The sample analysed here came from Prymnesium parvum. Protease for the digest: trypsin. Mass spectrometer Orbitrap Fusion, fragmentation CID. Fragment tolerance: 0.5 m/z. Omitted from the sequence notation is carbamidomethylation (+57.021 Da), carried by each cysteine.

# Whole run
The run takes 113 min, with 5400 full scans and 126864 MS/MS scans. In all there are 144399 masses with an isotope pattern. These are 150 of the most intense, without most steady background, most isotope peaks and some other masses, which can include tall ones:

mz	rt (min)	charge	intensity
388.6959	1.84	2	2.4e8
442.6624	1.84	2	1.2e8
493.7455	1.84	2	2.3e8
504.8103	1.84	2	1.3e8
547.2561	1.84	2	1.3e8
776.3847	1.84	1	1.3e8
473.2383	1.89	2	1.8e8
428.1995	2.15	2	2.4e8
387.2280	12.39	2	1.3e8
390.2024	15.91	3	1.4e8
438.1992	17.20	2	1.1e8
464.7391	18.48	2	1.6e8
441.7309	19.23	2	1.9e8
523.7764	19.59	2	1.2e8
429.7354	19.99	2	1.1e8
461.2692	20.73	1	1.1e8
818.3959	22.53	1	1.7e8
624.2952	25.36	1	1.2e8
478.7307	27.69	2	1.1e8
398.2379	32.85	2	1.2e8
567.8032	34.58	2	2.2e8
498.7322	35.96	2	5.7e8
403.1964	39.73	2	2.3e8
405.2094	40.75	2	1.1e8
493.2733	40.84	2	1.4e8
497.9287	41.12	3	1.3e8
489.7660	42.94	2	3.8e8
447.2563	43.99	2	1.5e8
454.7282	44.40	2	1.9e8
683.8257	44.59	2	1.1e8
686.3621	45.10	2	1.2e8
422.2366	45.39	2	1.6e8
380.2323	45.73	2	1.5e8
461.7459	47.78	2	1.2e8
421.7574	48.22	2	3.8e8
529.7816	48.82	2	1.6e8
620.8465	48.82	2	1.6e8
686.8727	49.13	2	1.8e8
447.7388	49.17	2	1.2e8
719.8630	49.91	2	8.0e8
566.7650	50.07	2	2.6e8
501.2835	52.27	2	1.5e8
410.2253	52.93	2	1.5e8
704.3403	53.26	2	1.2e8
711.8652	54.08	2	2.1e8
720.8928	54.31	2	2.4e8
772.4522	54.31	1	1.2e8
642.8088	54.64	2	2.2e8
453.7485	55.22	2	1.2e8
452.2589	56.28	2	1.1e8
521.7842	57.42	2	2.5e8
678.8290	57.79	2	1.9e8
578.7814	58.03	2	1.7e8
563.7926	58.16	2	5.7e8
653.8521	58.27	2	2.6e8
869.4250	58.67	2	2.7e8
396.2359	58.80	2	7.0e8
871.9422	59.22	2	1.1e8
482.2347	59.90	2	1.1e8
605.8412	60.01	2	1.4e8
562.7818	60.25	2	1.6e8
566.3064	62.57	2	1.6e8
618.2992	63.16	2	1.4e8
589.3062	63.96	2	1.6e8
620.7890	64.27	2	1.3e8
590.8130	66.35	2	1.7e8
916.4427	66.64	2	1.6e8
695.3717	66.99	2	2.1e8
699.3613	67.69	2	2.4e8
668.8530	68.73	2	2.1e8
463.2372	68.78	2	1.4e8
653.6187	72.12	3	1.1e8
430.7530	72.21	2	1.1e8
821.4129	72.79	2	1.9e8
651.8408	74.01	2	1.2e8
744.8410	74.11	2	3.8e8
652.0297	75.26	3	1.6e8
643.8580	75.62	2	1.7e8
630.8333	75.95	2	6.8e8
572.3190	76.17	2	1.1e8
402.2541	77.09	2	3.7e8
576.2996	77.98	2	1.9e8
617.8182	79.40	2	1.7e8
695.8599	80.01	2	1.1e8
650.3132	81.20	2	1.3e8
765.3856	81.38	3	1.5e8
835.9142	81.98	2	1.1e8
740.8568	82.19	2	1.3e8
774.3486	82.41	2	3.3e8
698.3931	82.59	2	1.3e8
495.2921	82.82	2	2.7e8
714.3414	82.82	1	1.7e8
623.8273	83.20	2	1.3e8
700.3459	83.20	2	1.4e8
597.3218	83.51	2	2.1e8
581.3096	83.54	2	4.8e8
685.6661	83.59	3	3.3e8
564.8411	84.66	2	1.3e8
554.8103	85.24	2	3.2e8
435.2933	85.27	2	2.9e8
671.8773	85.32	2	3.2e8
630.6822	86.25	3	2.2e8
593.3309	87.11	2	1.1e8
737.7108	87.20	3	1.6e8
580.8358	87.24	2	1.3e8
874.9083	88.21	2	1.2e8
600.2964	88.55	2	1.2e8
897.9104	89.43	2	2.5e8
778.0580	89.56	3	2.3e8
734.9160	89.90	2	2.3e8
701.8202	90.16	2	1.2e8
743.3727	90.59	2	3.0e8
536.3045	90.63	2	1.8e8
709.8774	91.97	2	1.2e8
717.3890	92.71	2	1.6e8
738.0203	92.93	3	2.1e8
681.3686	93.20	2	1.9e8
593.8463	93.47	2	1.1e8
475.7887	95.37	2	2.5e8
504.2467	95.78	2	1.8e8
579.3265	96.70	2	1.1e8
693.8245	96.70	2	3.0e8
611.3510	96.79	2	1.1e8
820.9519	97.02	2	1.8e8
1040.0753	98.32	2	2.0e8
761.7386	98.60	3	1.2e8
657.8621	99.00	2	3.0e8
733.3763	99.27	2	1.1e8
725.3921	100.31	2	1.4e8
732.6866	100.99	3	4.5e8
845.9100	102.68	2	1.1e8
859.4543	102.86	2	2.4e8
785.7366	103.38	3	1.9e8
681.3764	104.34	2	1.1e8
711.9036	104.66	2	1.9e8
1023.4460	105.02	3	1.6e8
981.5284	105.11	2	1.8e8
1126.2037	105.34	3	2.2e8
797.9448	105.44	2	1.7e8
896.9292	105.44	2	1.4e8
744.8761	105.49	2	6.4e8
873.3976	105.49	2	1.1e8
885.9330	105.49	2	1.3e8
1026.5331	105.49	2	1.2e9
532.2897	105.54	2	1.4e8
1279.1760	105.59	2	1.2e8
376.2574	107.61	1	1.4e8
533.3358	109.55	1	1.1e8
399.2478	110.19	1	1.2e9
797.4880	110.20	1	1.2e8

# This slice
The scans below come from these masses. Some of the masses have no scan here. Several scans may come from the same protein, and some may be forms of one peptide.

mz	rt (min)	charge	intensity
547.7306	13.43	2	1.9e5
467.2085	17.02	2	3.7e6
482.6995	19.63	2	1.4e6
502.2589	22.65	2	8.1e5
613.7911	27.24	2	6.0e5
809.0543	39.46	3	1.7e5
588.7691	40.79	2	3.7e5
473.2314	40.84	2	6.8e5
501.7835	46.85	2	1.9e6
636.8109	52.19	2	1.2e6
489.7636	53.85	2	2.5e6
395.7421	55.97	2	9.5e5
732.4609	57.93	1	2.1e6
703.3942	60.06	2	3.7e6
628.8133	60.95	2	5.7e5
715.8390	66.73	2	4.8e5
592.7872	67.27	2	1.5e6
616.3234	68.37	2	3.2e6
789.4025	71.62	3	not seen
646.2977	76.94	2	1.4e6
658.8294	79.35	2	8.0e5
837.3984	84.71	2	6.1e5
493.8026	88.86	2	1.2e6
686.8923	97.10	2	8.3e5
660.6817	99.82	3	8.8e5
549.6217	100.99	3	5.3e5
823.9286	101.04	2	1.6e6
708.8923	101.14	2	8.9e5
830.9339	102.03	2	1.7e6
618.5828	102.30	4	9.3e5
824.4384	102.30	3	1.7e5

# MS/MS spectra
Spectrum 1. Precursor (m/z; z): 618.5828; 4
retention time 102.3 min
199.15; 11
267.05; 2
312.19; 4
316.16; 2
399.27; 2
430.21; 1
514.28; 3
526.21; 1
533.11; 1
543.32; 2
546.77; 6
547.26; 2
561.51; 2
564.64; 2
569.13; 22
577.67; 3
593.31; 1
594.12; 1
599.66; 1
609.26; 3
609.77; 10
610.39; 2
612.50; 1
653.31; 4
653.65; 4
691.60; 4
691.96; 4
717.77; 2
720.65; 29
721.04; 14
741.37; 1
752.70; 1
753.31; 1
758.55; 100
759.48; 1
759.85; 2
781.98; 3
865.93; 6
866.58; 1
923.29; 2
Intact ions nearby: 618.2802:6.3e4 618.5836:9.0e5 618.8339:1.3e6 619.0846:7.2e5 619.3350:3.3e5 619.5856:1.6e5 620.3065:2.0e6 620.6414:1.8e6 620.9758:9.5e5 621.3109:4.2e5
Interpretation: VVISDLNPAGAALAHELGAHAAFAR
Est. probability: 90%
Marked peaks: 199.15 -> b2, 312.19 -> b3, 399.27 -> b4, 514.28 -> b5, 609.77 -> y19-18(3+), 691.96 -> y21(3+), 720.65 -> y22(3+), 758.55 -> y23(3+), 781.98 -> y16(2+), 865.93 -> y18(2+)

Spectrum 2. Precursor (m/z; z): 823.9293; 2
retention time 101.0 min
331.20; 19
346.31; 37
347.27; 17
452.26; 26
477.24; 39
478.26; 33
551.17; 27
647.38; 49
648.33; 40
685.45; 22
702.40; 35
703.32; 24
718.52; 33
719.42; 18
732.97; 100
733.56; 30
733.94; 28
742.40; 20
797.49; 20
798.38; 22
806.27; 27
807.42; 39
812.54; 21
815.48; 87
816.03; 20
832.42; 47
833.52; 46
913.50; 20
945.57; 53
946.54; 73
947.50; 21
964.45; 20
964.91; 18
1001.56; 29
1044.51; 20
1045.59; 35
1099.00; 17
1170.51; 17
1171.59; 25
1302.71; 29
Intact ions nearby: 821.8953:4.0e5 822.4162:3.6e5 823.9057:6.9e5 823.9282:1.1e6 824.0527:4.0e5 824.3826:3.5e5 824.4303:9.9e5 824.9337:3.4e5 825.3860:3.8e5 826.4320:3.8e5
Interpretation: TLDCLVLNAGLMAQK
Est. probability: 99%
Marked peaks: 346.31 -> y3, 477.24 -> y4, 647.38 -> y6, 702.40 -> b6, 718.52 -> y7, 719.42 -> y7 13C, 797.49 -> b7-18, 832.42 -> y8, 945.57 -> y9, 1044.51 -> y10

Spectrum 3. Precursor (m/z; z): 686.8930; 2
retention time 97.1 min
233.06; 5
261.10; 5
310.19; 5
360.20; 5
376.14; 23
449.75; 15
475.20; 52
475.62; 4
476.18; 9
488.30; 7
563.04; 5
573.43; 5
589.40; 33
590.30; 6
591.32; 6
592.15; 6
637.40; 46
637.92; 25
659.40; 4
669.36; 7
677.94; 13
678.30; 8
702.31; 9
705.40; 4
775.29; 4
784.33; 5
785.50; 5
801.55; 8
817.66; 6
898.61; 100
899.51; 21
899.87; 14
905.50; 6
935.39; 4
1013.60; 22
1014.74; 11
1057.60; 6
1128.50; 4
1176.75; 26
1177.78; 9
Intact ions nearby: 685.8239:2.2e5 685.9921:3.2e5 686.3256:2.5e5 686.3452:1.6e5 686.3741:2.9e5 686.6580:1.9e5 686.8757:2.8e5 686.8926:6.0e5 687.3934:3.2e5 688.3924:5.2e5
Interpretation: VPYDPLVTVITR
Est. probability: 99%
Marked peaks: 360.20 -> b3, 449.75 -> y8(2+), 475.20 -> b4, 488.30 -> y4, 589.40 -> y5, 590.30 -> y5 13C, 637.40 -> y11(2+), 677.94 -> parent-18(2+), 784.33 -> b7, 801.55 -> y7, 898.61 -> y8, 899.51 -> y8 13C, 1013.60 -> y9, 1014.74 -> y9 13C, 1176.75 -> y10, 1177.78 -> y10 13C

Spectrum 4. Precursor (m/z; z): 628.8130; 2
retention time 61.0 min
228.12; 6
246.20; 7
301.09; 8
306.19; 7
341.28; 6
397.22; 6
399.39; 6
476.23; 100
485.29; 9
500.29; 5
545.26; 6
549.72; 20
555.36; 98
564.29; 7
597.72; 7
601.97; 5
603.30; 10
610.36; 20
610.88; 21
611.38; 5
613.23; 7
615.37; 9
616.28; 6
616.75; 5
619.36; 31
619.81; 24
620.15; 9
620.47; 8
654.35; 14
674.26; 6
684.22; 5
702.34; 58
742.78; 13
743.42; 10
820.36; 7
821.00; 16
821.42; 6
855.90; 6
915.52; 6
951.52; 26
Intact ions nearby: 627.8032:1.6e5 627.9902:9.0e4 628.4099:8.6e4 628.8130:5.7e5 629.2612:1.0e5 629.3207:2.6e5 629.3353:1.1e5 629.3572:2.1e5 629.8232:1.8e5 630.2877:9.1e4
Interpretation: SAFPAEVPPDAR
Est. probability: 90%
Marked peaks: 228.12 -> y2-18, 246.20 -> y2, 306.19 -> b3, 476.23 -> y9(2+), 549.72 -> y10(2+), 555.36 -> y5, 603.30 -> b6, 619.36 -> parent-18(2+), 654.35 -> y6, 702.34 -> b7, 951.52 -> y9

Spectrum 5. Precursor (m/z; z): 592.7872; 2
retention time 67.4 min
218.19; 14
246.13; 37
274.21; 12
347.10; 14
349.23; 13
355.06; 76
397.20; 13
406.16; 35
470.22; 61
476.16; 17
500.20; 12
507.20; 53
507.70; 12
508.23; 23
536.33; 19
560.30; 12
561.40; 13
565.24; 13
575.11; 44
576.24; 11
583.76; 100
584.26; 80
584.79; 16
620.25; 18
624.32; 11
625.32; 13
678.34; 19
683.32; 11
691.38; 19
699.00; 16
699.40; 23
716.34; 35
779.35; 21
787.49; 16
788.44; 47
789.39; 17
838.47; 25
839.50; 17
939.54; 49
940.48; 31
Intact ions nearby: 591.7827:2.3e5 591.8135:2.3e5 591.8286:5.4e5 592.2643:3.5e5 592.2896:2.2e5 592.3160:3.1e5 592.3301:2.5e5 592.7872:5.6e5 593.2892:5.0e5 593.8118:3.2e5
Interpretation: NMTFAITGSSR
Est. probability: 99%
Marked peaks: 218.19 -> a2, 246.13 -> b2, 347.10 -> b3, 349.23 -> y3, 406.16 -> y4, 470.22 -> y9(2+), 476.16 -> b4-18, 507.20 -> y5, 565.24 -> b5, 583.76 -> parent-18(2+), 620.25 -> y6, 678.34 -> b6, 691.38 -> y7, 779.35 -> b7, 838.47 -> y8, 839.50 -> y8 13C, 939.54 -> y9, 940.48 -> y9 13C

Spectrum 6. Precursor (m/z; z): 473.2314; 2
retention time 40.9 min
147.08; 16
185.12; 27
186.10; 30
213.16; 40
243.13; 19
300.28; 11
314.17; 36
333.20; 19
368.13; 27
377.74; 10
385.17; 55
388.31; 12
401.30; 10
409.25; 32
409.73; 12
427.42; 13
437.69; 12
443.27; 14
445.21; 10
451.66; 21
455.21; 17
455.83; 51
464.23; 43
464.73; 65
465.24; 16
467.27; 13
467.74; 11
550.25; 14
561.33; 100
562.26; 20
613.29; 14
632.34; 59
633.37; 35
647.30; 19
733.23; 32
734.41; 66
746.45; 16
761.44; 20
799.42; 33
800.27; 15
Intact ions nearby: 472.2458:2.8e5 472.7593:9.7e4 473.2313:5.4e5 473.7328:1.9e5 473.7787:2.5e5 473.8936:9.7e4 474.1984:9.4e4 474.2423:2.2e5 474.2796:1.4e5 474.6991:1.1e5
Interpretation: AGGQAPMWK
Est. probability: 99%
Marked peaks: 147.08 -> y1, 186.10 -> b3, 314.17 -> b4, 333.20 -> y2, 368.13 -> b5-17, 385.17 -> b5, 409.25 -> y7(2+), 437.69 -> y8(2+), 464.73 -> parent-18(2+), 561.33 -> y4, 562.26 -> y4 13C, 613.29 -> b7, 632.34 -> y5, 799.42 -> b8, 800.27 -> b8 13C

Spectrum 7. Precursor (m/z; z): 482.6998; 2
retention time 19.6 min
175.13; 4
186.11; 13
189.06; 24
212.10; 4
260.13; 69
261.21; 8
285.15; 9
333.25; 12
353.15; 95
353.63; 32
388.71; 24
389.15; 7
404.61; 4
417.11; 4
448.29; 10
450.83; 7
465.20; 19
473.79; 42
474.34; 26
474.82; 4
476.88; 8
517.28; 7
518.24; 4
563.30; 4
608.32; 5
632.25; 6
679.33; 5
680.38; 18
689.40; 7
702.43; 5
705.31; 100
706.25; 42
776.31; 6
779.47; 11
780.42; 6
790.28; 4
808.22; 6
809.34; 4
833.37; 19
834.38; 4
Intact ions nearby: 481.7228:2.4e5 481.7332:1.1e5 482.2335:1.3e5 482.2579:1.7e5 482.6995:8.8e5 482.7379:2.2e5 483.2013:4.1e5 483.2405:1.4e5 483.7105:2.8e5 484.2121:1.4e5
Interpretation: MGAPCDTGR
Est. probability: 99%
Marked peaks: 175.13 -> y1, 189.06 -> b2, 260.13 -> b3, 333.25 -> y3, 353.15 -> y6(2+), 388.71 -> y7(2+), 448.29 -> y4, 473.79 -> parent-18(2+), 517.28 -> b5, 608.32 -> y5, 632.25 -> b6, 705.31 -> y6, 706.25 -> y6 13C, 776.31 -> y7, 790.28 -> b8, 833.37 -> y8, 834.38 -> y8 13C

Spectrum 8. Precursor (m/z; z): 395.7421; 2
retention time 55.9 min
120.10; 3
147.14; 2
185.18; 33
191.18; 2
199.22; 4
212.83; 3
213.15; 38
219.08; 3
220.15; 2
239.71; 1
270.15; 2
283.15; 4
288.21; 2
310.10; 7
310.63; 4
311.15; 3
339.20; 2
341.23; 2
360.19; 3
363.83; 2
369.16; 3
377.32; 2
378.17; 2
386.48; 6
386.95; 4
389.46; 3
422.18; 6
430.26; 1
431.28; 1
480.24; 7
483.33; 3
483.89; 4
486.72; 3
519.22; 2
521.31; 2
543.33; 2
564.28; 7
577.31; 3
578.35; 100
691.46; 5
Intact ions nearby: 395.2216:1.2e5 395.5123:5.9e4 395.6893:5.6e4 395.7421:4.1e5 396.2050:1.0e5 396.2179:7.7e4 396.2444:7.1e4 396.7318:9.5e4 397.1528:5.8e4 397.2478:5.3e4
Interpretation: VLGVFQK
Est. probability: 85%
Marked peaks: 120.10 -> immonium F, 185.18 -> a2, 213.15 -> b2, 270.15 -> b3, 369.16 -> b4, 422.18 -> y3, 521.31 -> y4, 578.35 -> y5, 691.46 -> y6

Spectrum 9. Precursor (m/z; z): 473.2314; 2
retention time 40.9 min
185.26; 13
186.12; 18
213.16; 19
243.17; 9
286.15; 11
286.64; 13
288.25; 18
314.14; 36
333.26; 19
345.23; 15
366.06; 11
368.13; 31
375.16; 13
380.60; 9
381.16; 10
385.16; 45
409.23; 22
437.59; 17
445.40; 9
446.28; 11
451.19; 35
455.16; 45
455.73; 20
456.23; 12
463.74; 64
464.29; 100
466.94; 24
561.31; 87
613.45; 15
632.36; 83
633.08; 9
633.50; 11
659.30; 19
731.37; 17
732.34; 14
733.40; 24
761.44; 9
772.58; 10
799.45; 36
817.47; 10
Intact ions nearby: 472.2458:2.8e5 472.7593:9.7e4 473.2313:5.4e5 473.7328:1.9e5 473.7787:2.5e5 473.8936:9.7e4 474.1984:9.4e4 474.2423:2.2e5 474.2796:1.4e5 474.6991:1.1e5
Same precursor as scan 6 and at about the same time. The peaks in common include scan 6's b4, b5, b7, b8, y2, y4, y5 and y7(2+).
Interpretation: AGGQAPMWK
Est. probability: 99%
Marked peaks: 186.12 -> b3, 286.15 -> a4, 314.14 -> b4, 333.26 -> y2, 385.16 -> b5, 409.23 -> y7(2+), 446.28 -> y3-18, 463.74 -> parent-18(2+), 561.31 -> y4, 613.45 -> b7, 632.36 -> y5, 799.45 -> b8, 817.47 -> y7

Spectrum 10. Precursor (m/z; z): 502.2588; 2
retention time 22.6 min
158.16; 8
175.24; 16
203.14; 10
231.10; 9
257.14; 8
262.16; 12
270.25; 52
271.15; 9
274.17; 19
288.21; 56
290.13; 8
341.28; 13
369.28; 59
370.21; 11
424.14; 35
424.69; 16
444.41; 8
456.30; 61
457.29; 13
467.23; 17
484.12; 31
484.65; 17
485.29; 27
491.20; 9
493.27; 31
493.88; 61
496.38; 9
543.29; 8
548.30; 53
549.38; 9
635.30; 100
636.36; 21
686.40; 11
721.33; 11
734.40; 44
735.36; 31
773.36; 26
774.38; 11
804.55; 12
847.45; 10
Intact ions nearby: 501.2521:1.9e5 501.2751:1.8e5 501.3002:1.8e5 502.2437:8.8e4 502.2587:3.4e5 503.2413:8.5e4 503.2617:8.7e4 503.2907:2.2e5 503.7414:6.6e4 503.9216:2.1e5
Interpretation: GVIVSGNDSR
Est. probability: 99%
Marked peaks: 158.16 -> y1-17, 175.24 -> y1, 262.16 -> y2, 270.25 -> b3, 341.28 -> a4, 369.28 -> b4, 370.21 -> b4 13C, 424.14 -> y8(2+), 456.30 -> b5, 457.29 -> b5 13C, 491.20 -> y4, 493.27 -> parent-18(2+), 548.30 -> y5, 549.38 -> y5 13C, 635.30 -> y6, 636.36 -> y6 13C, 734.40 -> y7, 847.45 -> y8

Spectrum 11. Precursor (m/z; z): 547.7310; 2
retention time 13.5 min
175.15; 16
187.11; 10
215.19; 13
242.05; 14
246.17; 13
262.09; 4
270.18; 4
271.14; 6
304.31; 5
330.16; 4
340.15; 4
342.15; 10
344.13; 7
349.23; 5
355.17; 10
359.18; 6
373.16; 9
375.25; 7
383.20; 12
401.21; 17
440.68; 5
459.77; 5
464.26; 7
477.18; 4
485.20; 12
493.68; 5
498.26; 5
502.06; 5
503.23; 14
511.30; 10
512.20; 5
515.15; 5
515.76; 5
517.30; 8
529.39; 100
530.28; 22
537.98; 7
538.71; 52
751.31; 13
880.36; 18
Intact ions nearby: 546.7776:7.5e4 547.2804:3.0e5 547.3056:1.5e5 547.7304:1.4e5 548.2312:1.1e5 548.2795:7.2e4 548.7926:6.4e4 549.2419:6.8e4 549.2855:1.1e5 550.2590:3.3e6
Interpretation: DVEGSDTDTR
Est. probability: 99%
Marked peaks: 175.15 -> y1, 187.11 -> a2, 215.19 -> b2, 304.31 -> y5(2+), 344.13 -> b3, 373.16 -> a4 or y3-18, 383.20 -> b4-18, 401.21 -> b4, 440.68 -> y8(2+), 538.71 -> parent-18(2+), 751.31 -> y7, 880.36 -> y8

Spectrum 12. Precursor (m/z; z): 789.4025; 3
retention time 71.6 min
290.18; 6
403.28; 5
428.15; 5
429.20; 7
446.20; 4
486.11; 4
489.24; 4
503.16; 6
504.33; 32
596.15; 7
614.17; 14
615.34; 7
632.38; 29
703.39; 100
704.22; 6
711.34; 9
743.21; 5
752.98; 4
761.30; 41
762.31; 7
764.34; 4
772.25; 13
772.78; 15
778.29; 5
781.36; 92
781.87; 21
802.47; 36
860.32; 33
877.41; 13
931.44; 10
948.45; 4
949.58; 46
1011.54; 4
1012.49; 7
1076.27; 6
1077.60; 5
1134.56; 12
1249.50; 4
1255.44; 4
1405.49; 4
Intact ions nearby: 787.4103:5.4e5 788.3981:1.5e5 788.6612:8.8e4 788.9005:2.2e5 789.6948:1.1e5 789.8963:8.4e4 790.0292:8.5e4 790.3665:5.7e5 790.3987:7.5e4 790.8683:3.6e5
Interpretation: no confident match

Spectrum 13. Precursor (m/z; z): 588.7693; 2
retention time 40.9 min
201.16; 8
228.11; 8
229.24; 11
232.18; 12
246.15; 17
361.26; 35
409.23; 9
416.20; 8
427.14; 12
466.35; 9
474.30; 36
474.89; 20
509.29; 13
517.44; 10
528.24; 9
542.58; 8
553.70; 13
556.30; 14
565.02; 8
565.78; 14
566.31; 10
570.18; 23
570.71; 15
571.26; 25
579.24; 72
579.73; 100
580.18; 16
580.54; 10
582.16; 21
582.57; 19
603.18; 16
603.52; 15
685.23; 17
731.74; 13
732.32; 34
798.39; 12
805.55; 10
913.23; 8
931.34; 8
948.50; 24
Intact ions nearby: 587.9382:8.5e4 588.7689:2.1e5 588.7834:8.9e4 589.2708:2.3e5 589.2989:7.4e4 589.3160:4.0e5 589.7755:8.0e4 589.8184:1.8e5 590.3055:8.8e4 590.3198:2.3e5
Interpretation: EVSEEELDAR
Est. probability: 99%
Marked peaks: 201.16 -> a2, 228.11 -> y2-18, 229.24 -> b2, 246.15 -> y2, 361.26 -> y3, 427.14 -> b4-18, 474.30 -> y4, 474.89 -> y8(2+), 556.30 -> b5-18, 579.73 -> parent-18(2+), 603.18 -> y5, 685.23 -> b6-18, 732.32 -> y6, 798.39 -> b7-18, 913.23 -> b8-18, 948.50 -> y8

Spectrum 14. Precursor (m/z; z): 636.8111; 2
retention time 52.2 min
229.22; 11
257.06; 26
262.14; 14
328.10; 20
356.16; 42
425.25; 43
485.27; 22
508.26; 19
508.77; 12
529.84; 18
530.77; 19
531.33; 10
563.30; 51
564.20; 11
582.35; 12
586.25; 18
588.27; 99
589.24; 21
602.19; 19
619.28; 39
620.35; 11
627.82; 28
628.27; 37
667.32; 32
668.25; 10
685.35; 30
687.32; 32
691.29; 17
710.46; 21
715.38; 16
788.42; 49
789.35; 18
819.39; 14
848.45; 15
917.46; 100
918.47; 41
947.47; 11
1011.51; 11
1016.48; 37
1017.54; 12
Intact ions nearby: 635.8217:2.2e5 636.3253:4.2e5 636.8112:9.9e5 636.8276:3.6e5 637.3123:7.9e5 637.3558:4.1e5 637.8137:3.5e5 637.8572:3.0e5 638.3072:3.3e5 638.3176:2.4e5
Interpretation: AGGAVETVYYSR
Est. probability: 99%
Marked peaks: 257.06 -> b4, 262.14 -> y2, 328.10 -> a5, 356.16 -> b5, 425.25 -> y3, 485.27 -> b6, 508.77 -> y8(2+), 586.25 -> b7, 588.27 -> y4, 589.24 -> y4 13C, 628.27 -> parent-18(2+), 667.32 -> b8-18, 668.25 -> b8-18 13C, 685.35 -> b8, 687.32 -> y5, 788.42 -> y6, 789.35 -> y6 13C, 848.45 -> b9, 917.46 -> y7, 918.47 -> y7 13C, 1011.51 -> b10, 1016.48 -> y8, 1017.54 -> y8 13C

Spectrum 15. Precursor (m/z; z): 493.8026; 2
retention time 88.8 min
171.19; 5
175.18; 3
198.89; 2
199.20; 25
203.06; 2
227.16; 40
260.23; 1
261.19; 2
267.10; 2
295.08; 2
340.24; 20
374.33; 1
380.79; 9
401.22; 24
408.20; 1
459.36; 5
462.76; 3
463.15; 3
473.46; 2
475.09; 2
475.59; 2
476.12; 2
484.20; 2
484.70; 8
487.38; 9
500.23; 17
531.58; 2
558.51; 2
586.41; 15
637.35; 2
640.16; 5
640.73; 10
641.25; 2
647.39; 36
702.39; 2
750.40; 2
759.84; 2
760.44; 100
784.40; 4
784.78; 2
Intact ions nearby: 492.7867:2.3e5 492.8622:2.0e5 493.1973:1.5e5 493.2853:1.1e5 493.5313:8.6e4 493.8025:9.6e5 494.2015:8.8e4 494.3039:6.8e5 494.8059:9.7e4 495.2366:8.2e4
Interpretation: LILFVPER
Est. probability: 99%
Marked peaks: 175.18 -> y1, 199.20 -> a2, 227.16 -> b2, 340.24 -> b3, 380.79 -> y6(2+), 401.22 -> y3, 459.36 -> a4, 487.38 -> b4, 500.23 -> y4, 586.41 -> b5, 647.39 -> y5, 760.44 -> y6

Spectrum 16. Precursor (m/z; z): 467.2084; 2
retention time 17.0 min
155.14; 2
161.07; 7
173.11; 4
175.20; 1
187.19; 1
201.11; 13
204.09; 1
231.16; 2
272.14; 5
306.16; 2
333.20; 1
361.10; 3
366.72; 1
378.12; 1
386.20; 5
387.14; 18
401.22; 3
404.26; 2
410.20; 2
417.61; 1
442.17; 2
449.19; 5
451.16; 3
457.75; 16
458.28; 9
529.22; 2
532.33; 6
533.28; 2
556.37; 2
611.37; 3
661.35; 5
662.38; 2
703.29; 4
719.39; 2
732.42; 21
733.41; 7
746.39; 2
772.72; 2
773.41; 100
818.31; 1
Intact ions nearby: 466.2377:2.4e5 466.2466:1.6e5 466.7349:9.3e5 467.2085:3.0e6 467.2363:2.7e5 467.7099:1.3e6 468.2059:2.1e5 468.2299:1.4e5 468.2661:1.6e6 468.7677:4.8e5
Interpretation: EAAEEEQK
Est. probability: 95%
Marked peaks: 173.11 -> a2, 201.11 -> b2, 272.14 -> b3, 386.20 -> y3-18, 387.14 -> y3-17, 401.22 -> b4, 404.26 -> y3, 457.75 -> parent-18(2+)

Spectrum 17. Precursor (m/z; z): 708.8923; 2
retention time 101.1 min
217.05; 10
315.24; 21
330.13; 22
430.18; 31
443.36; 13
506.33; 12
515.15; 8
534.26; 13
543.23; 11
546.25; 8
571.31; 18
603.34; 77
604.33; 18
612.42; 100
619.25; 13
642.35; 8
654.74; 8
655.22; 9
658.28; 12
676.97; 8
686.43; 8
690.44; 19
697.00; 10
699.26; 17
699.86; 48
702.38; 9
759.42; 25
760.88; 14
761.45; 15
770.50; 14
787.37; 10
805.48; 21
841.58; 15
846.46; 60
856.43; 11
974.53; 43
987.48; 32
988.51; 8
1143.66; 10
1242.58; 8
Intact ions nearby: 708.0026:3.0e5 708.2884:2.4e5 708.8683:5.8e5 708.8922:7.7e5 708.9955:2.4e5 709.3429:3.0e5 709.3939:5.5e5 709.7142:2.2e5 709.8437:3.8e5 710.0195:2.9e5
Interpretation: SELLQSFPQLVR
Est. probability: 99%
Marked peaks: 217.05 -> b2, 330.13 -> b3, 443.36 -> b4, 515.15 -> y4, 543.23 -> a5, 571.31 -> b5, 612.42 -> y5, 658.28 -> b6, 699.86 -> parent-18(2+), 759.42 -> y6, 787.37 -> b7-18, 805.48 -> b7, 846.46 -> y7, 974.53 -> y8, 1143.66 -> b10, 1242.58 -> b11

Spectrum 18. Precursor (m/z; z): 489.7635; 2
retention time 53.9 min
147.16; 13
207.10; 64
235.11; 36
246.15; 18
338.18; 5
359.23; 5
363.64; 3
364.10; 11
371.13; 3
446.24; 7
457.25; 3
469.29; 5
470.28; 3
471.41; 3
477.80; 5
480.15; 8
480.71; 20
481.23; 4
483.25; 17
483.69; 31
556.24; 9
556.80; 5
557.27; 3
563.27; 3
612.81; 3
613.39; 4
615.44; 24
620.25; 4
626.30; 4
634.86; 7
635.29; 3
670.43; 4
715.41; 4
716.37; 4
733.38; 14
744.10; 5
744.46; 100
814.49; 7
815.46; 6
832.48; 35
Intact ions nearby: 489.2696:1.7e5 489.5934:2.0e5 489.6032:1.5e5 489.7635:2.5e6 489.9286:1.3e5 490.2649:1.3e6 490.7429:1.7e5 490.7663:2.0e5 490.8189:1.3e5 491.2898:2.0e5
Interpretation: SFEQQLVK
Est. probability: 99%
Marked peaks: 147.16 -> y1, 207.10 -> a2, 235.11 -> b2, 246.15 -> y2, 359.23 -> y3, 364.10 -> b3, 446.24 -> y7(2+), 469.29 -> y4-18, 480.71 -> parent-18(2+), 615.44 -> y5, 620.25 -> b5, 715.41 -> b6-18, 716.37 -> b6-17, 733.38 -> b6, 744.46 -> y6, 814.49 -> b7-18, 832.48 -> b7

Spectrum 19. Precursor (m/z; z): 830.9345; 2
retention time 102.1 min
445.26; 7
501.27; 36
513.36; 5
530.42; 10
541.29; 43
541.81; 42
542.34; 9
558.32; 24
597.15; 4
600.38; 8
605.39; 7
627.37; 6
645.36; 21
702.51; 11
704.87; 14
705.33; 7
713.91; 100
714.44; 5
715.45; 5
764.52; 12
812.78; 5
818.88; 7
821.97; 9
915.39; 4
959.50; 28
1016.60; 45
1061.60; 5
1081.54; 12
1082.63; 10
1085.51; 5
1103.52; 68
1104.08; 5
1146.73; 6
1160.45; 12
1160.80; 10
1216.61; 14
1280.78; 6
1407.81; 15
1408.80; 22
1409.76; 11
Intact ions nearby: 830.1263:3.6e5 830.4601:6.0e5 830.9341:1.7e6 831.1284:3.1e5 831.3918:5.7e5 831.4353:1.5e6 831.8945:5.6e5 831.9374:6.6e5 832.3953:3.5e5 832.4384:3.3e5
Interpretation: YAPLLSGPFDVPSAAR
Est. probability: 99%
Marked peaks: 445.26 -> b4, 501.27 -> y5, 530.42 -> a5, 558.32 -> b5, 600.38 -> y6, 627.37 -> b6-18, 645.36 -> b6, 702.51 -> b7, 704.87 -> y14-18(2+), 713.91 -> y14(2+), 821.97 -> parent-18(2+), 959.50 -> y9, 1016.60 -> y10, 1061.60 -> b10, 1085.51 -> y11-18, 1103.52 -> y11, 1160.80 -> b11, 1216.61 -> y12, 1408.80 -> y14-18

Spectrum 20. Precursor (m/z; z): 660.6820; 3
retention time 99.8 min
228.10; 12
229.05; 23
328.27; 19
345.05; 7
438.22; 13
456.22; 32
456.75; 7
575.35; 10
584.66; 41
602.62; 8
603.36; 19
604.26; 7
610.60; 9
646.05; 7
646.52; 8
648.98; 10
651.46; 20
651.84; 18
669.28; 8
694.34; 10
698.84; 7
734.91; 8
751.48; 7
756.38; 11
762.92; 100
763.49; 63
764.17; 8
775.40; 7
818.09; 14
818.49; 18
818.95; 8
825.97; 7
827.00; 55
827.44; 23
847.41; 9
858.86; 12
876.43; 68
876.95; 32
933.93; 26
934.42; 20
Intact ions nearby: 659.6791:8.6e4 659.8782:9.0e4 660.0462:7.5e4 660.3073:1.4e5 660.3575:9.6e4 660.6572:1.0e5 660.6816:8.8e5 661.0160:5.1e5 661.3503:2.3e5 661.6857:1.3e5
Interpretation: IDVQGADVEALLSAGSHVAK
Est. probability: 90%
Marked peaks: 229.05 -> b2, 328.27 -> b3, 438.22 -> b4-18, 456.22 -> b4, 584.66 -> y18(3+), 669.28 -> y7, 698.84 -> y14(2+), 756.38 -> y8, 762.92 -> y16(2+), 764.17 -> b16(2+), 818.09 -> y17-18(2+), 827.00 -> y17(2+), 876.43 -> y18(2+), 933.93 -> y19(2+)

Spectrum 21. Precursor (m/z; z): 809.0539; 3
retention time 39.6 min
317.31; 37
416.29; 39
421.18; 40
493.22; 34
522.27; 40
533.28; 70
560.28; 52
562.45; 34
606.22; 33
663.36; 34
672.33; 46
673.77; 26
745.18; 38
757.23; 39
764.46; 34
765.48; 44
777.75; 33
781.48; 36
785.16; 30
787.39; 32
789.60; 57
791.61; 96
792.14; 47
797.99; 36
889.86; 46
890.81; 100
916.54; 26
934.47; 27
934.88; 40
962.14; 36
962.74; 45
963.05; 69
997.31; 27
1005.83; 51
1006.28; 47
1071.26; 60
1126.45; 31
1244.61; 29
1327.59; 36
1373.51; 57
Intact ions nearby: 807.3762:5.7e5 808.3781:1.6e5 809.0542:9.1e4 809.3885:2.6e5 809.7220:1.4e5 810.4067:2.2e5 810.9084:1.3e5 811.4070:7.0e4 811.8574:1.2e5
Interpretation: GTQESGSPAVTSHSPATSASAGNVPK
Est. probability: 90%
Marked peaks: 416.29 -> b4, 560.28 -> b6, 672.33 -> y7, 889.86 -> y19(2+), 962.14 -> y21(2+), 997.31 -> y22-17(2+) or b11-18, 1005.83 -> y22(2+)

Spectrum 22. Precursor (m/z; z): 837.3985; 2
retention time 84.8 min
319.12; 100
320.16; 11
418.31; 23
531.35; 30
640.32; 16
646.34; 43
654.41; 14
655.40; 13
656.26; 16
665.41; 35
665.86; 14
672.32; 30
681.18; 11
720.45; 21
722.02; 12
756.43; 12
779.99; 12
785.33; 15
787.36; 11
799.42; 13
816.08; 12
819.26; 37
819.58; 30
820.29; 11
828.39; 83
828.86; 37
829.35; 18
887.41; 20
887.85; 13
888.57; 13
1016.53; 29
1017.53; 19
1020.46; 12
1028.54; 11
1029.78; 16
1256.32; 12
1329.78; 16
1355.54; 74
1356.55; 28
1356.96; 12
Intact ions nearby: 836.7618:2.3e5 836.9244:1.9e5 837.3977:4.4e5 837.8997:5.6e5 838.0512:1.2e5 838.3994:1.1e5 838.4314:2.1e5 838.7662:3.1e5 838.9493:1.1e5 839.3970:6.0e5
Interpretation: (+42.01)-TSNPSEEQLDLVSGR
Est. probability: 99%
Marked peaks: 319.12 -> y3, 418.31 -> y4, 531.35 -> y5, 640.32 -> b6-18, 646.34 -> y6, 665.41 -> y12(2+), 787.36 -> b7, 828.39 -> parent-18(2+), 887.41 -> y8, 1016.53 -> y9, 1017.53 -> y9 13C, 1028.54 -> b9, 1256.32 -> b11, 1329.78 -> y12, 1355.54 -> b12, 1356.55 -> b12 13C

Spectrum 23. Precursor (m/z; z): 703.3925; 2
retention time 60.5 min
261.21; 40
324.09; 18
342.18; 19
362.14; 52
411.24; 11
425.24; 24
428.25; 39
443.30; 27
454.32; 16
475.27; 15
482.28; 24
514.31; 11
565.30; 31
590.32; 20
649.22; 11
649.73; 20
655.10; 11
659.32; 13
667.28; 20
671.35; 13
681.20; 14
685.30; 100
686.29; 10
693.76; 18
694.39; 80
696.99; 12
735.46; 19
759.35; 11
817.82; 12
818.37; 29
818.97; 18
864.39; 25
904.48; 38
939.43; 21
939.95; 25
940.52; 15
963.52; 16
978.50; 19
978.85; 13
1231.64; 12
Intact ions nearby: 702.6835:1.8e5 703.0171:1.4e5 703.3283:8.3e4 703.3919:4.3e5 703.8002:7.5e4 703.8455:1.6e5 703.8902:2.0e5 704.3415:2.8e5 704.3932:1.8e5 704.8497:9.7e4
Interpretation: LLSEVEAVHGPVR
Est. probability: 99%
Marked peaks: 411.24 -> y4-17, 425.24 -> b4-18, 428.25 -> y4, 443.30 -> b4, 482.28 -> y9(2+), 514.31 -> a5, 565.30 -> y5, 590.32 -> y11(2+), 671.35 -> b6, 694.39 -> parent-18(2+), 735.46 -> y7, 864.39 -> y8, 963.52 -> y9, 978.50 -> b9, 1231.64 -> b12

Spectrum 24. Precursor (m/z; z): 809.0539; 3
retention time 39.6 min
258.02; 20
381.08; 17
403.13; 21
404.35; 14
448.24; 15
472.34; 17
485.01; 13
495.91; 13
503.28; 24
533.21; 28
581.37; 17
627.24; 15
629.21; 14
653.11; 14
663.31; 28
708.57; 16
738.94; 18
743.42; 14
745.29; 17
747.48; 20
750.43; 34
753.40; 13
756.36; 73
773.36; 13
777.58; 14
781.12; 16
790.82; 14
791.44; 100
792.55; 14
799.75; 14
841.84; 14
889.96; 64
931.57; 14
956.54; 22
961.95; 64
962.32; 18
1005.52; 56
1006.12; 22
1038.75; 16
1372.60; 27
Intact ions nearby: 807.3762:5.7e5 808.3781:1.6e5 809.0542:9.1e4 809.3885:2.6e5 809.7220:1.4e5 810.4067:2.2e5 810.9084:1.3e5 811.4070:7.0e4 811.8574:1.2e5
Same precursor as scan 21 and at about the same time. Recurring here: that scan's y19(2+), y21(2+) and y22(2+).
Interpretation: GTQESGSPAVTSHSPATSASAGNVPK
Est. probability: 90%
Marked peaks: 503.28 -> b5, 629.21 -> b7-18, 738.94 -> b16-18(2+), 743.42 -> y8, 756.36 -> y16(2+), 841.84 -> b18(2+) or y18(2+), 889.96 -> y19(2+), 931.57 -> y10, 956.54 -> b21(2+), 961.95 -> y21(2+), 1005.52 -> y22(2+)

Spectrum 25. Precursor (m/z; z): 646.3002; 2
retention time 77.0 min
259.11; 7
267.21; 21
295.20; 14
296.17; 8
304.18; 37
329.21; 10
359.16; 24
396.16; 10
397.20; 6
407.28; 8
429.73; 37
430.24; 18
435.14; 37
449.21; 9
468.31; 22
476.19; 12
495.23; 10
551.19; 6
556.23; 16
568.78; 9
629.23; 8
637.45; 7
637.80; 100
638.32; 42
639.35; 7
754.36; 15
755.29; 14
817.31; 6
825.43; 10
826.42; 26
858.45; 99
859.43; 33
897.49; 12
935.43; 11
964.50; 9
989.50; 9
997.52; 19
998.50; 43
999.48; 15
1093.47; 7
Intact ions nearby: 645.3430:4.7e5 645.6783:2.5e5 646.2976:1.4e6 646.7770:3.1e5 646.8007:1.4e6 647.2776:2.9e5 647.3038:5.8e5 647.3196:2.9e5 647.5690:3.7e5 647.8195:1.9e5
Interpretation: FFTAADYSVDR
Est. probability: 99%
Marked peaks: 267.21 -> a2, 295.20 -> b2, 396.16 -> b3, 449.21 -> b4-18, 476.19 -> y4, 637.45 -> parent-18(2+), 754.36 -> y6, 825.43 -> y7, 997.52 -> y9

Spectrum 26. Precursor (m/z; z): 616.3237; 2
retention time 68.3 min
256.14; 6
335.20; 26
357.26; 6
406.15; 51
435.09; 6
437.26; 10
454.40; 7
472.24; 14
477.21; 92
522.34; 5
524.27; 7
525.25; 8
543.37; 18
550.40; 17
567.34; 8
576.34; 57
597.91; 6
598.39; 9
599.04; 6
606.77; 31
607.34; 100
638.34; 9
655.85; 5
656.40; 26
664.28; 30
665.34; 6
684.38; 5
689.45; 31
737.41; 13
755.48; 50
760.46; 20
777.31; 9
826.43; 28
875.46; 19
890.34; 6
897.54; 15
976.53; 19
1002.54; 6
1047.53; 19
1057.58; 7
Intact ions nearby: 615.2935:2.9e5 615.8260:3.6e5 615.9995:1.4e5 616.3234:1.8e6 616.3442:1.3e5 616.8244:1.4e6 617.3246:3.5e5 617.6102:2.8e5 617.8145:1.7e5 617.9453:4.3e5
Interpretation: LAATDALVAACR
Est. probability: 99%
Marked peaks: 256.14 -> b3, 335.20 -> y2, 357.26 -> b4, 406.15 -> y3, 454.40 -> b5-18, 472.24 -> b5, 477.21 -> y4, 524.27 -> y10(2+), 525.25 -> b6-18, 543.37 -> b6, 576.34 -> y5, 607.34 -> parent-18(2+), 638.34 -> b7-18, 656.40 -> b7, 689.45 -> y6, 737.41 -> b8-18, 755.48 -> b8, 760.46 -> y7, 826.43 -> b9, 875.46 -> y8, 897.54 -> b10, 976.53 -> y9, 1047.53 -> y10, 1057.58 -> b11

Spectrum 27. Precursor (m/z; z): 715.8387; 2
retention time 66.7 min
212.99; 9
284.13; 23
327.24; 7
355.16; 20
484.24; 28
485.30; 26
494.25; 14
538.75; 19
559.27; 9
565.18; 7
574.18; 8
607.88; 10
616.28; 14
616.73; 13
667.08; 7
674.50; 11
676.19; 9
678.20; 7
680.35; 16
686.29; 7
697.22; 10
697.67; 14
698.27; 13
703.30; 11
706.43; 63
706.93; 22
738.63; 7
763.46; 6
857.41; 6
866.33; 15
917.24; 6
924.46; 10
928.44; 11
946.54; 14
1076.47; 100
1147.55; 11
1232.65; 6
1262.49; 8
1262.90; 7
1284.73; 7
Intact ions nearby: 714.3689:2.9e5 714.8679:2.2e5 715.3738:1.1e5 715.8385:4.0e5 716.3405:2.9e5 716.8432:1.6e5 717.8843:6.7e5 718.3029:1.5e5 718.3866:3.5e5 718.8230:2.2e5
Interpretation: APDAPLQEDAFEK
Est. probability: 99%
Marked peaks: 284.13 -> b3, 327.24 -> a4, 355.16 -> b4, 494.25 -> y4, 538.75 -> y9(2+), 574.18 -> y10(2+), 680.35 -> y12(2+), 706.43 -> parent-18(2+), 866.33 -> y7, 1076.47 -> y9, 1147.55 -> y10, 1262.49 -> y11, 1284.73 -> b12

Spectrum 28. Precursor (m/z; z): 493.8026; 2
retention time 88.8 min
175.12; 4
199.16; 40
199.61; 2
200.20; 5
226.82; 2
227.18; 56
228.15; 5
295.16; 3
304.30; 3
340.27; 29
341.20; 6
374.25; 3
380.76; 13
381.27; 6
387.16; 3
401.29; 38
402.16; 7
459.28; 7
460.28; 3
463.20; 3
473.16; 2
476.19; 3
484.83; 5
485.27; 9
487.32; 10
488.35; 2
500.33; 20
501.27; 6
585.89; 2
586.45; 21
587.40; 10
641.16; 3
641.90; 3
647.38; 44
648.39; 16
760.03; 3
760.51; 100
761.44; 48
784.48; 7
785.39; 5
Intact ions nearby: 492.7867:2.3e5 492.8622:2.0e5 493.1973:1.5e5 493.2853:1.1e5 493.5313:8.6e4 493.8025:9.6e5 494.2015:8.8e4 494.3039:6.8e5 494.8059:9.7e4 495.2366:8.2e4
Same precursor as scan 15 and at about the same time. Recurring here: that scan's b4, b5, y1, y3, y4, y5, y6 and y6(2+).
Interpretation: LILFVPER
Est. probability: 99%
Marked peaks: 175.12 -> y1, 199.16 -> a2, 227.18 -> b2, 304.30 -> y2, 340.27 -> b3, 380.76 -> y6(2+), 401.29 -> y3, 402.16 -> y3 13C, 484.83 -> parent-18(2+), 487.32 -> b4, 488.35 -> b4 13C, 500.33 -> y4, 501.27 -> y4 13C, 586.45 -> b5, 587.40 -> b5 13C, 647.38 -> y5, 648.39 -> y5 13C, 760.51 -> y6, 761.44 -> y6 13C, 784.48 -> a7

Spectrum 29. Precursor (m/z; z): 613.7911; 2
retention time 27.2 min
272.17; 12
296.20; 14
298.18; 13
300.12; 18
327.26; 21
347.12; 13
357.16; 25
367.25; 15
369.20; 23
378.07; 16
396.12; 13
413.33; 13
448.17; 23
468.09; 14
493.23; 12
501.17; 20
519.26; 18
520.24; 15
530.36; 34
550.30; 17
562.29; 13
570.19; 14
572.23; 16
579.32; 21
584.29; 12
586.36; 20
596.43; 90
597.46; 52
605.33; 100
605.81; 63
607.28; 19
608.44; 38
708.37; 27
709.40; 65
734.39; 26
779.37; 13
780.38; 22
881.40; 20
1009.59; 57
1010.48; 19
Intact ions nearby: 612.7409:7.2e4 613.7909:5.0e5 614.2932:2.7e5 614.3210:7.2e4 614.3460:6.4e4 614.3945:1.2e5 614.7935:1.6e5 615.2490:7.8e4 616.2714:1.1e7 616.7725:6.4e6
Interpretation: AM(+15.99)QTATGGFAGAK
Est. probability: 99%
Marked peaks: 347.12 -> b3, 448.17 -> b4, 493.23 -> y5, 501.17 -> b5-18, 519.26 -> b5, 550.30 -> y6, 607.28 -> y7, 708.37 -> y8, 734.39 -> b8, 779.37 -> y9, 881.40 -> b9, 1009.59 -> b11, 1010.48 -> b11 13C

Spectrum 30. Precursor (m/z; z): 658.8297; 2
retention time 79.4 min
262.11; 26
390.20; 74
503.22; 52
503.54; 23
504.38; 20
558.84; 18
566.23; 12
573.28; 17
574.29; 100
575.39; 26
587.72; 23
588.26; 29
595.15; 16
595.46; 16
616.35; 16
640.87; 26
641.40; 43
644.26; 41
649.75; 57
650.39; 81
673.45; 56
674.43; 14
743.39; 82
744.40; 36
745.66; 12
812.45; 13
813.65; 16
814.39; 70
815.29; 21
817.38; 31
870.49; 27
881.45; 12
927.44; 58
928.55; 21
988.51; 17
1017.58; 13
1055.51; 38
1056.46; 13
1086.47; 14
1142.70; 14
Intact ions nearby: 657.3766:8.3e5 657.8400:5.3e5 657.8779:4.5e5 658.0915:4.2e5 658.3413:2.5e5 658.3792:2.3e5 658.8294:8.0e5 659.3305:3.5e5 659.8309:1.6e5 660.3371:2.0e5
Interpretation: AAWDEAVALQSR
Est. probability: 99%
Marked peaks: 262.11 -> y2, 390.20 -> y3, 503.22 -> y4, 573.28 -> b5, 574.29 -> y5, 575.39 -> y5 13C, 588.26 -> y10(2+), 644.26 -> b6, 649.75 -> parent-18(2+), 673.45 -> y6, 674.43 -> y6 13C, 743.39 -> b7, 744.40 -> y7, 814.39 -> b8, 815.29 -> b8 13C, 927.44 -> b9, 928.55 -> b9 13C, 988.51 -> y9, 1055.51 -> b10, 1056.46 -> b10 13C

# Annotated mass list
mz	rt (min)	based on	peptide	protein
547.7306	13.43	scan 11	DVEGSDTDTR	Importin N-terminal domain-containing protein (A0AB34J412)
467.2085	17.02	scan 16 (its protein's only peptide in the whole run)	EAAEEEQK	J domain-containing protein (A0AB34IR00) (rests on one peptide)
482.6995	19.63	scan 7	MGAPCDTGR	Uncharacterized protein (A0AB34KA42)
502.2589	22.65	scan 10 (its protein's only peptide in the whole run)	GVIVSGNDSR	Inosine/uridine-preferring nucleoside hydrolase domain-containing protein (A0AB34JHQ9) (rests on one peptide)
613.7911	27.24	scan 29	AM(+15.99)QTATGGFAGAK	Uncharacterized protein (A0AB34KA42)
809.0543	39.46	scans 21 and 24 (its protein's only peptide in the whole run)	GTQESGSPAVTSHSPATSASAGNVPK	histidine kinase (A0AB34JFF5) (rests on one peptide)
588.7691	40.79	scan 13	EVSEEELDAR	RNA helicase (A0AB34ICJ0)
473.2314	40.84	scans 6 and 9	AGGQAPMWK	Large ribosomal subunit protein uL15/eL18 domain-containing protein (A0AB34JAN4)
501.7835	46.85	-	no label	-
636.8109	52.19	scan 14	AGGAVETVYYSR	Large ribosomal subunit protein uL15/eL18 domain-containing protein (A0AB34JAN4)
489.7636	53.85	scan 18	SFEQQLVK	DUF4336 domain-containing protein (A0AB34JFI4)
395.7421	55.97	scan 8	VLGVFQK	Importin N-terminal domain-containing protein (A0AB34J412)
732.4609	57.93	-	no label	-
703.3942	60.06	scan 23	LLSEVEAVHGPVR	DUF4336 domain-containing protein (A0AB34JFI4)
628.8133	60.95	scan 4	SAFPAEVPPDAR	DUF4336 domain-containing protein (A0AB34JFI4)
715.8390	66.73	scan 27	APDAPLQEDAFEK	Protochlorophyllide reductase (A0AB34K4W9)
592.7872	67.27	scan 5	NMTFAITGSSR	Protochlorophyllide reductase (A0AB34K4W9)
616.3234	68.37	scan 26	LAATDALVAACR	threonine synthase (A0AB34JC00)
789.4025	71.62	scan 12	no label	-
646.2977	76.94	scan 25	FFTAADYSVDR	threonine synthase (A0AB34JC00)
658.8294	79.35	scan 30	AAWDEAVALQSR	Uncharacterized protein (A0AB34IZA1)
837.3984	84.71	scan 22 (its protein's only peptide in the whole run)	(+42.01)-TSNPSEEQLDLVSGR	Uncharacterized protein (A0AB34IML7) (rests on one peptide)
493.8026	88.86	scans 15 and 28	LILFVPER	Importin N-terminal domain-containing protein (A0AB34J412)
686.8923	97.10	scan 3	VPYDPLVTVITR	Uncharacterized protein (A0AB34IZA1)
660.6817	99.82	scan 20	IDVQGADVEALLSAGSHVAK	Methyltransferase FkbM domain-containing protein (A0AB34IIR3)
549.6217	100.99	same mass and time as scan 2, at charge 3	TLDCLVLNAGLMAQK	Protochlorophyllide reductase (A0AB34K4W9)
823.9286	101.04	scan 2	TLDCLVLNAGLMAQK	Protochlorophyllide reductase (A0AB34K4W9)
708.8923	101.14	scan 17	SELLQSFPQLVR	Uncharacterized protein (A0AB34KA42)
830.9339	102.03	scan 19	YAPLLSGPFDVPSAAR	DUF4336 domain-containing protein (A0AB34JFI4)
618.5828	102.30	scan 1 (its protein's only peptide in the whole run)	VVISDLNPAGAALAHELGAHAAFAR	3-hydroxyacyl-CoA dehydrogenase type-2 (A0AB34JZB8) (rests on one peptide)
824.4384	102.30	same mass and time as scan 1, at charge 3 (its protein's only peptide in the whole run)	VVISDLNPAGAALAHELGAHAAFAR	3-hydroxyacyl-CoA dehydrogenase type-2 (A0AB34JZB8) (rests on one peptide)

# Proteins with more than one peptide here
- Scans 2, 5 and 27: 3 peptides of Protochlorophyllide reductase (AB1Y20_000445, A0AB34K4W9). These scans cover residues 49-59, 128-142 and 194-206 of its 358 residues.
- Scans 3 and 30: 2 peptides of Uncharacterized protein (AB1Y20_004434, A0AB34IZA1). These scans cover residues 114-125 and 252-263 of its 410 residues.
- Scans 4, 18, 19 and 23: 4 peptides of DUF4336 domain-containing protein (AB1Y20_022157, A0AB34JFI4). These scans cover residues 78-93, 148-160, 338-349 and 459-466 of its 477 residues.
- Scans 6, 9 and 14: 2 peptides of Large ribosomal subunit protein uL15/eL18 domain-containing protein (AB1Y20_002992, A0AB34JAN4). These scans cover residues 115-123 and 214-225 of its 344 residues.
- Scans 7, 17 and 29: 3 peptides of Uncharacterized protein (AB1Y20_000979, A0AB34KA42). These scans cover residues 129-141, 154-162 and 165-176 of its 255 residues.
- Scans 8, 11, 15 and 28: 3 peptides of Importin N-terminal domain-containing protein (AB1Y20_005401, A0AB34J412). These scans cover residues 99-106, 386-395 and 748-754 of its 1001 residues.
- Scans 25 and 26: 2 peptides of threonine synthase (AB1Y20_002881, A0AB34JC00). These scans cover residues 348-358 and 405-416 of its 533 residues.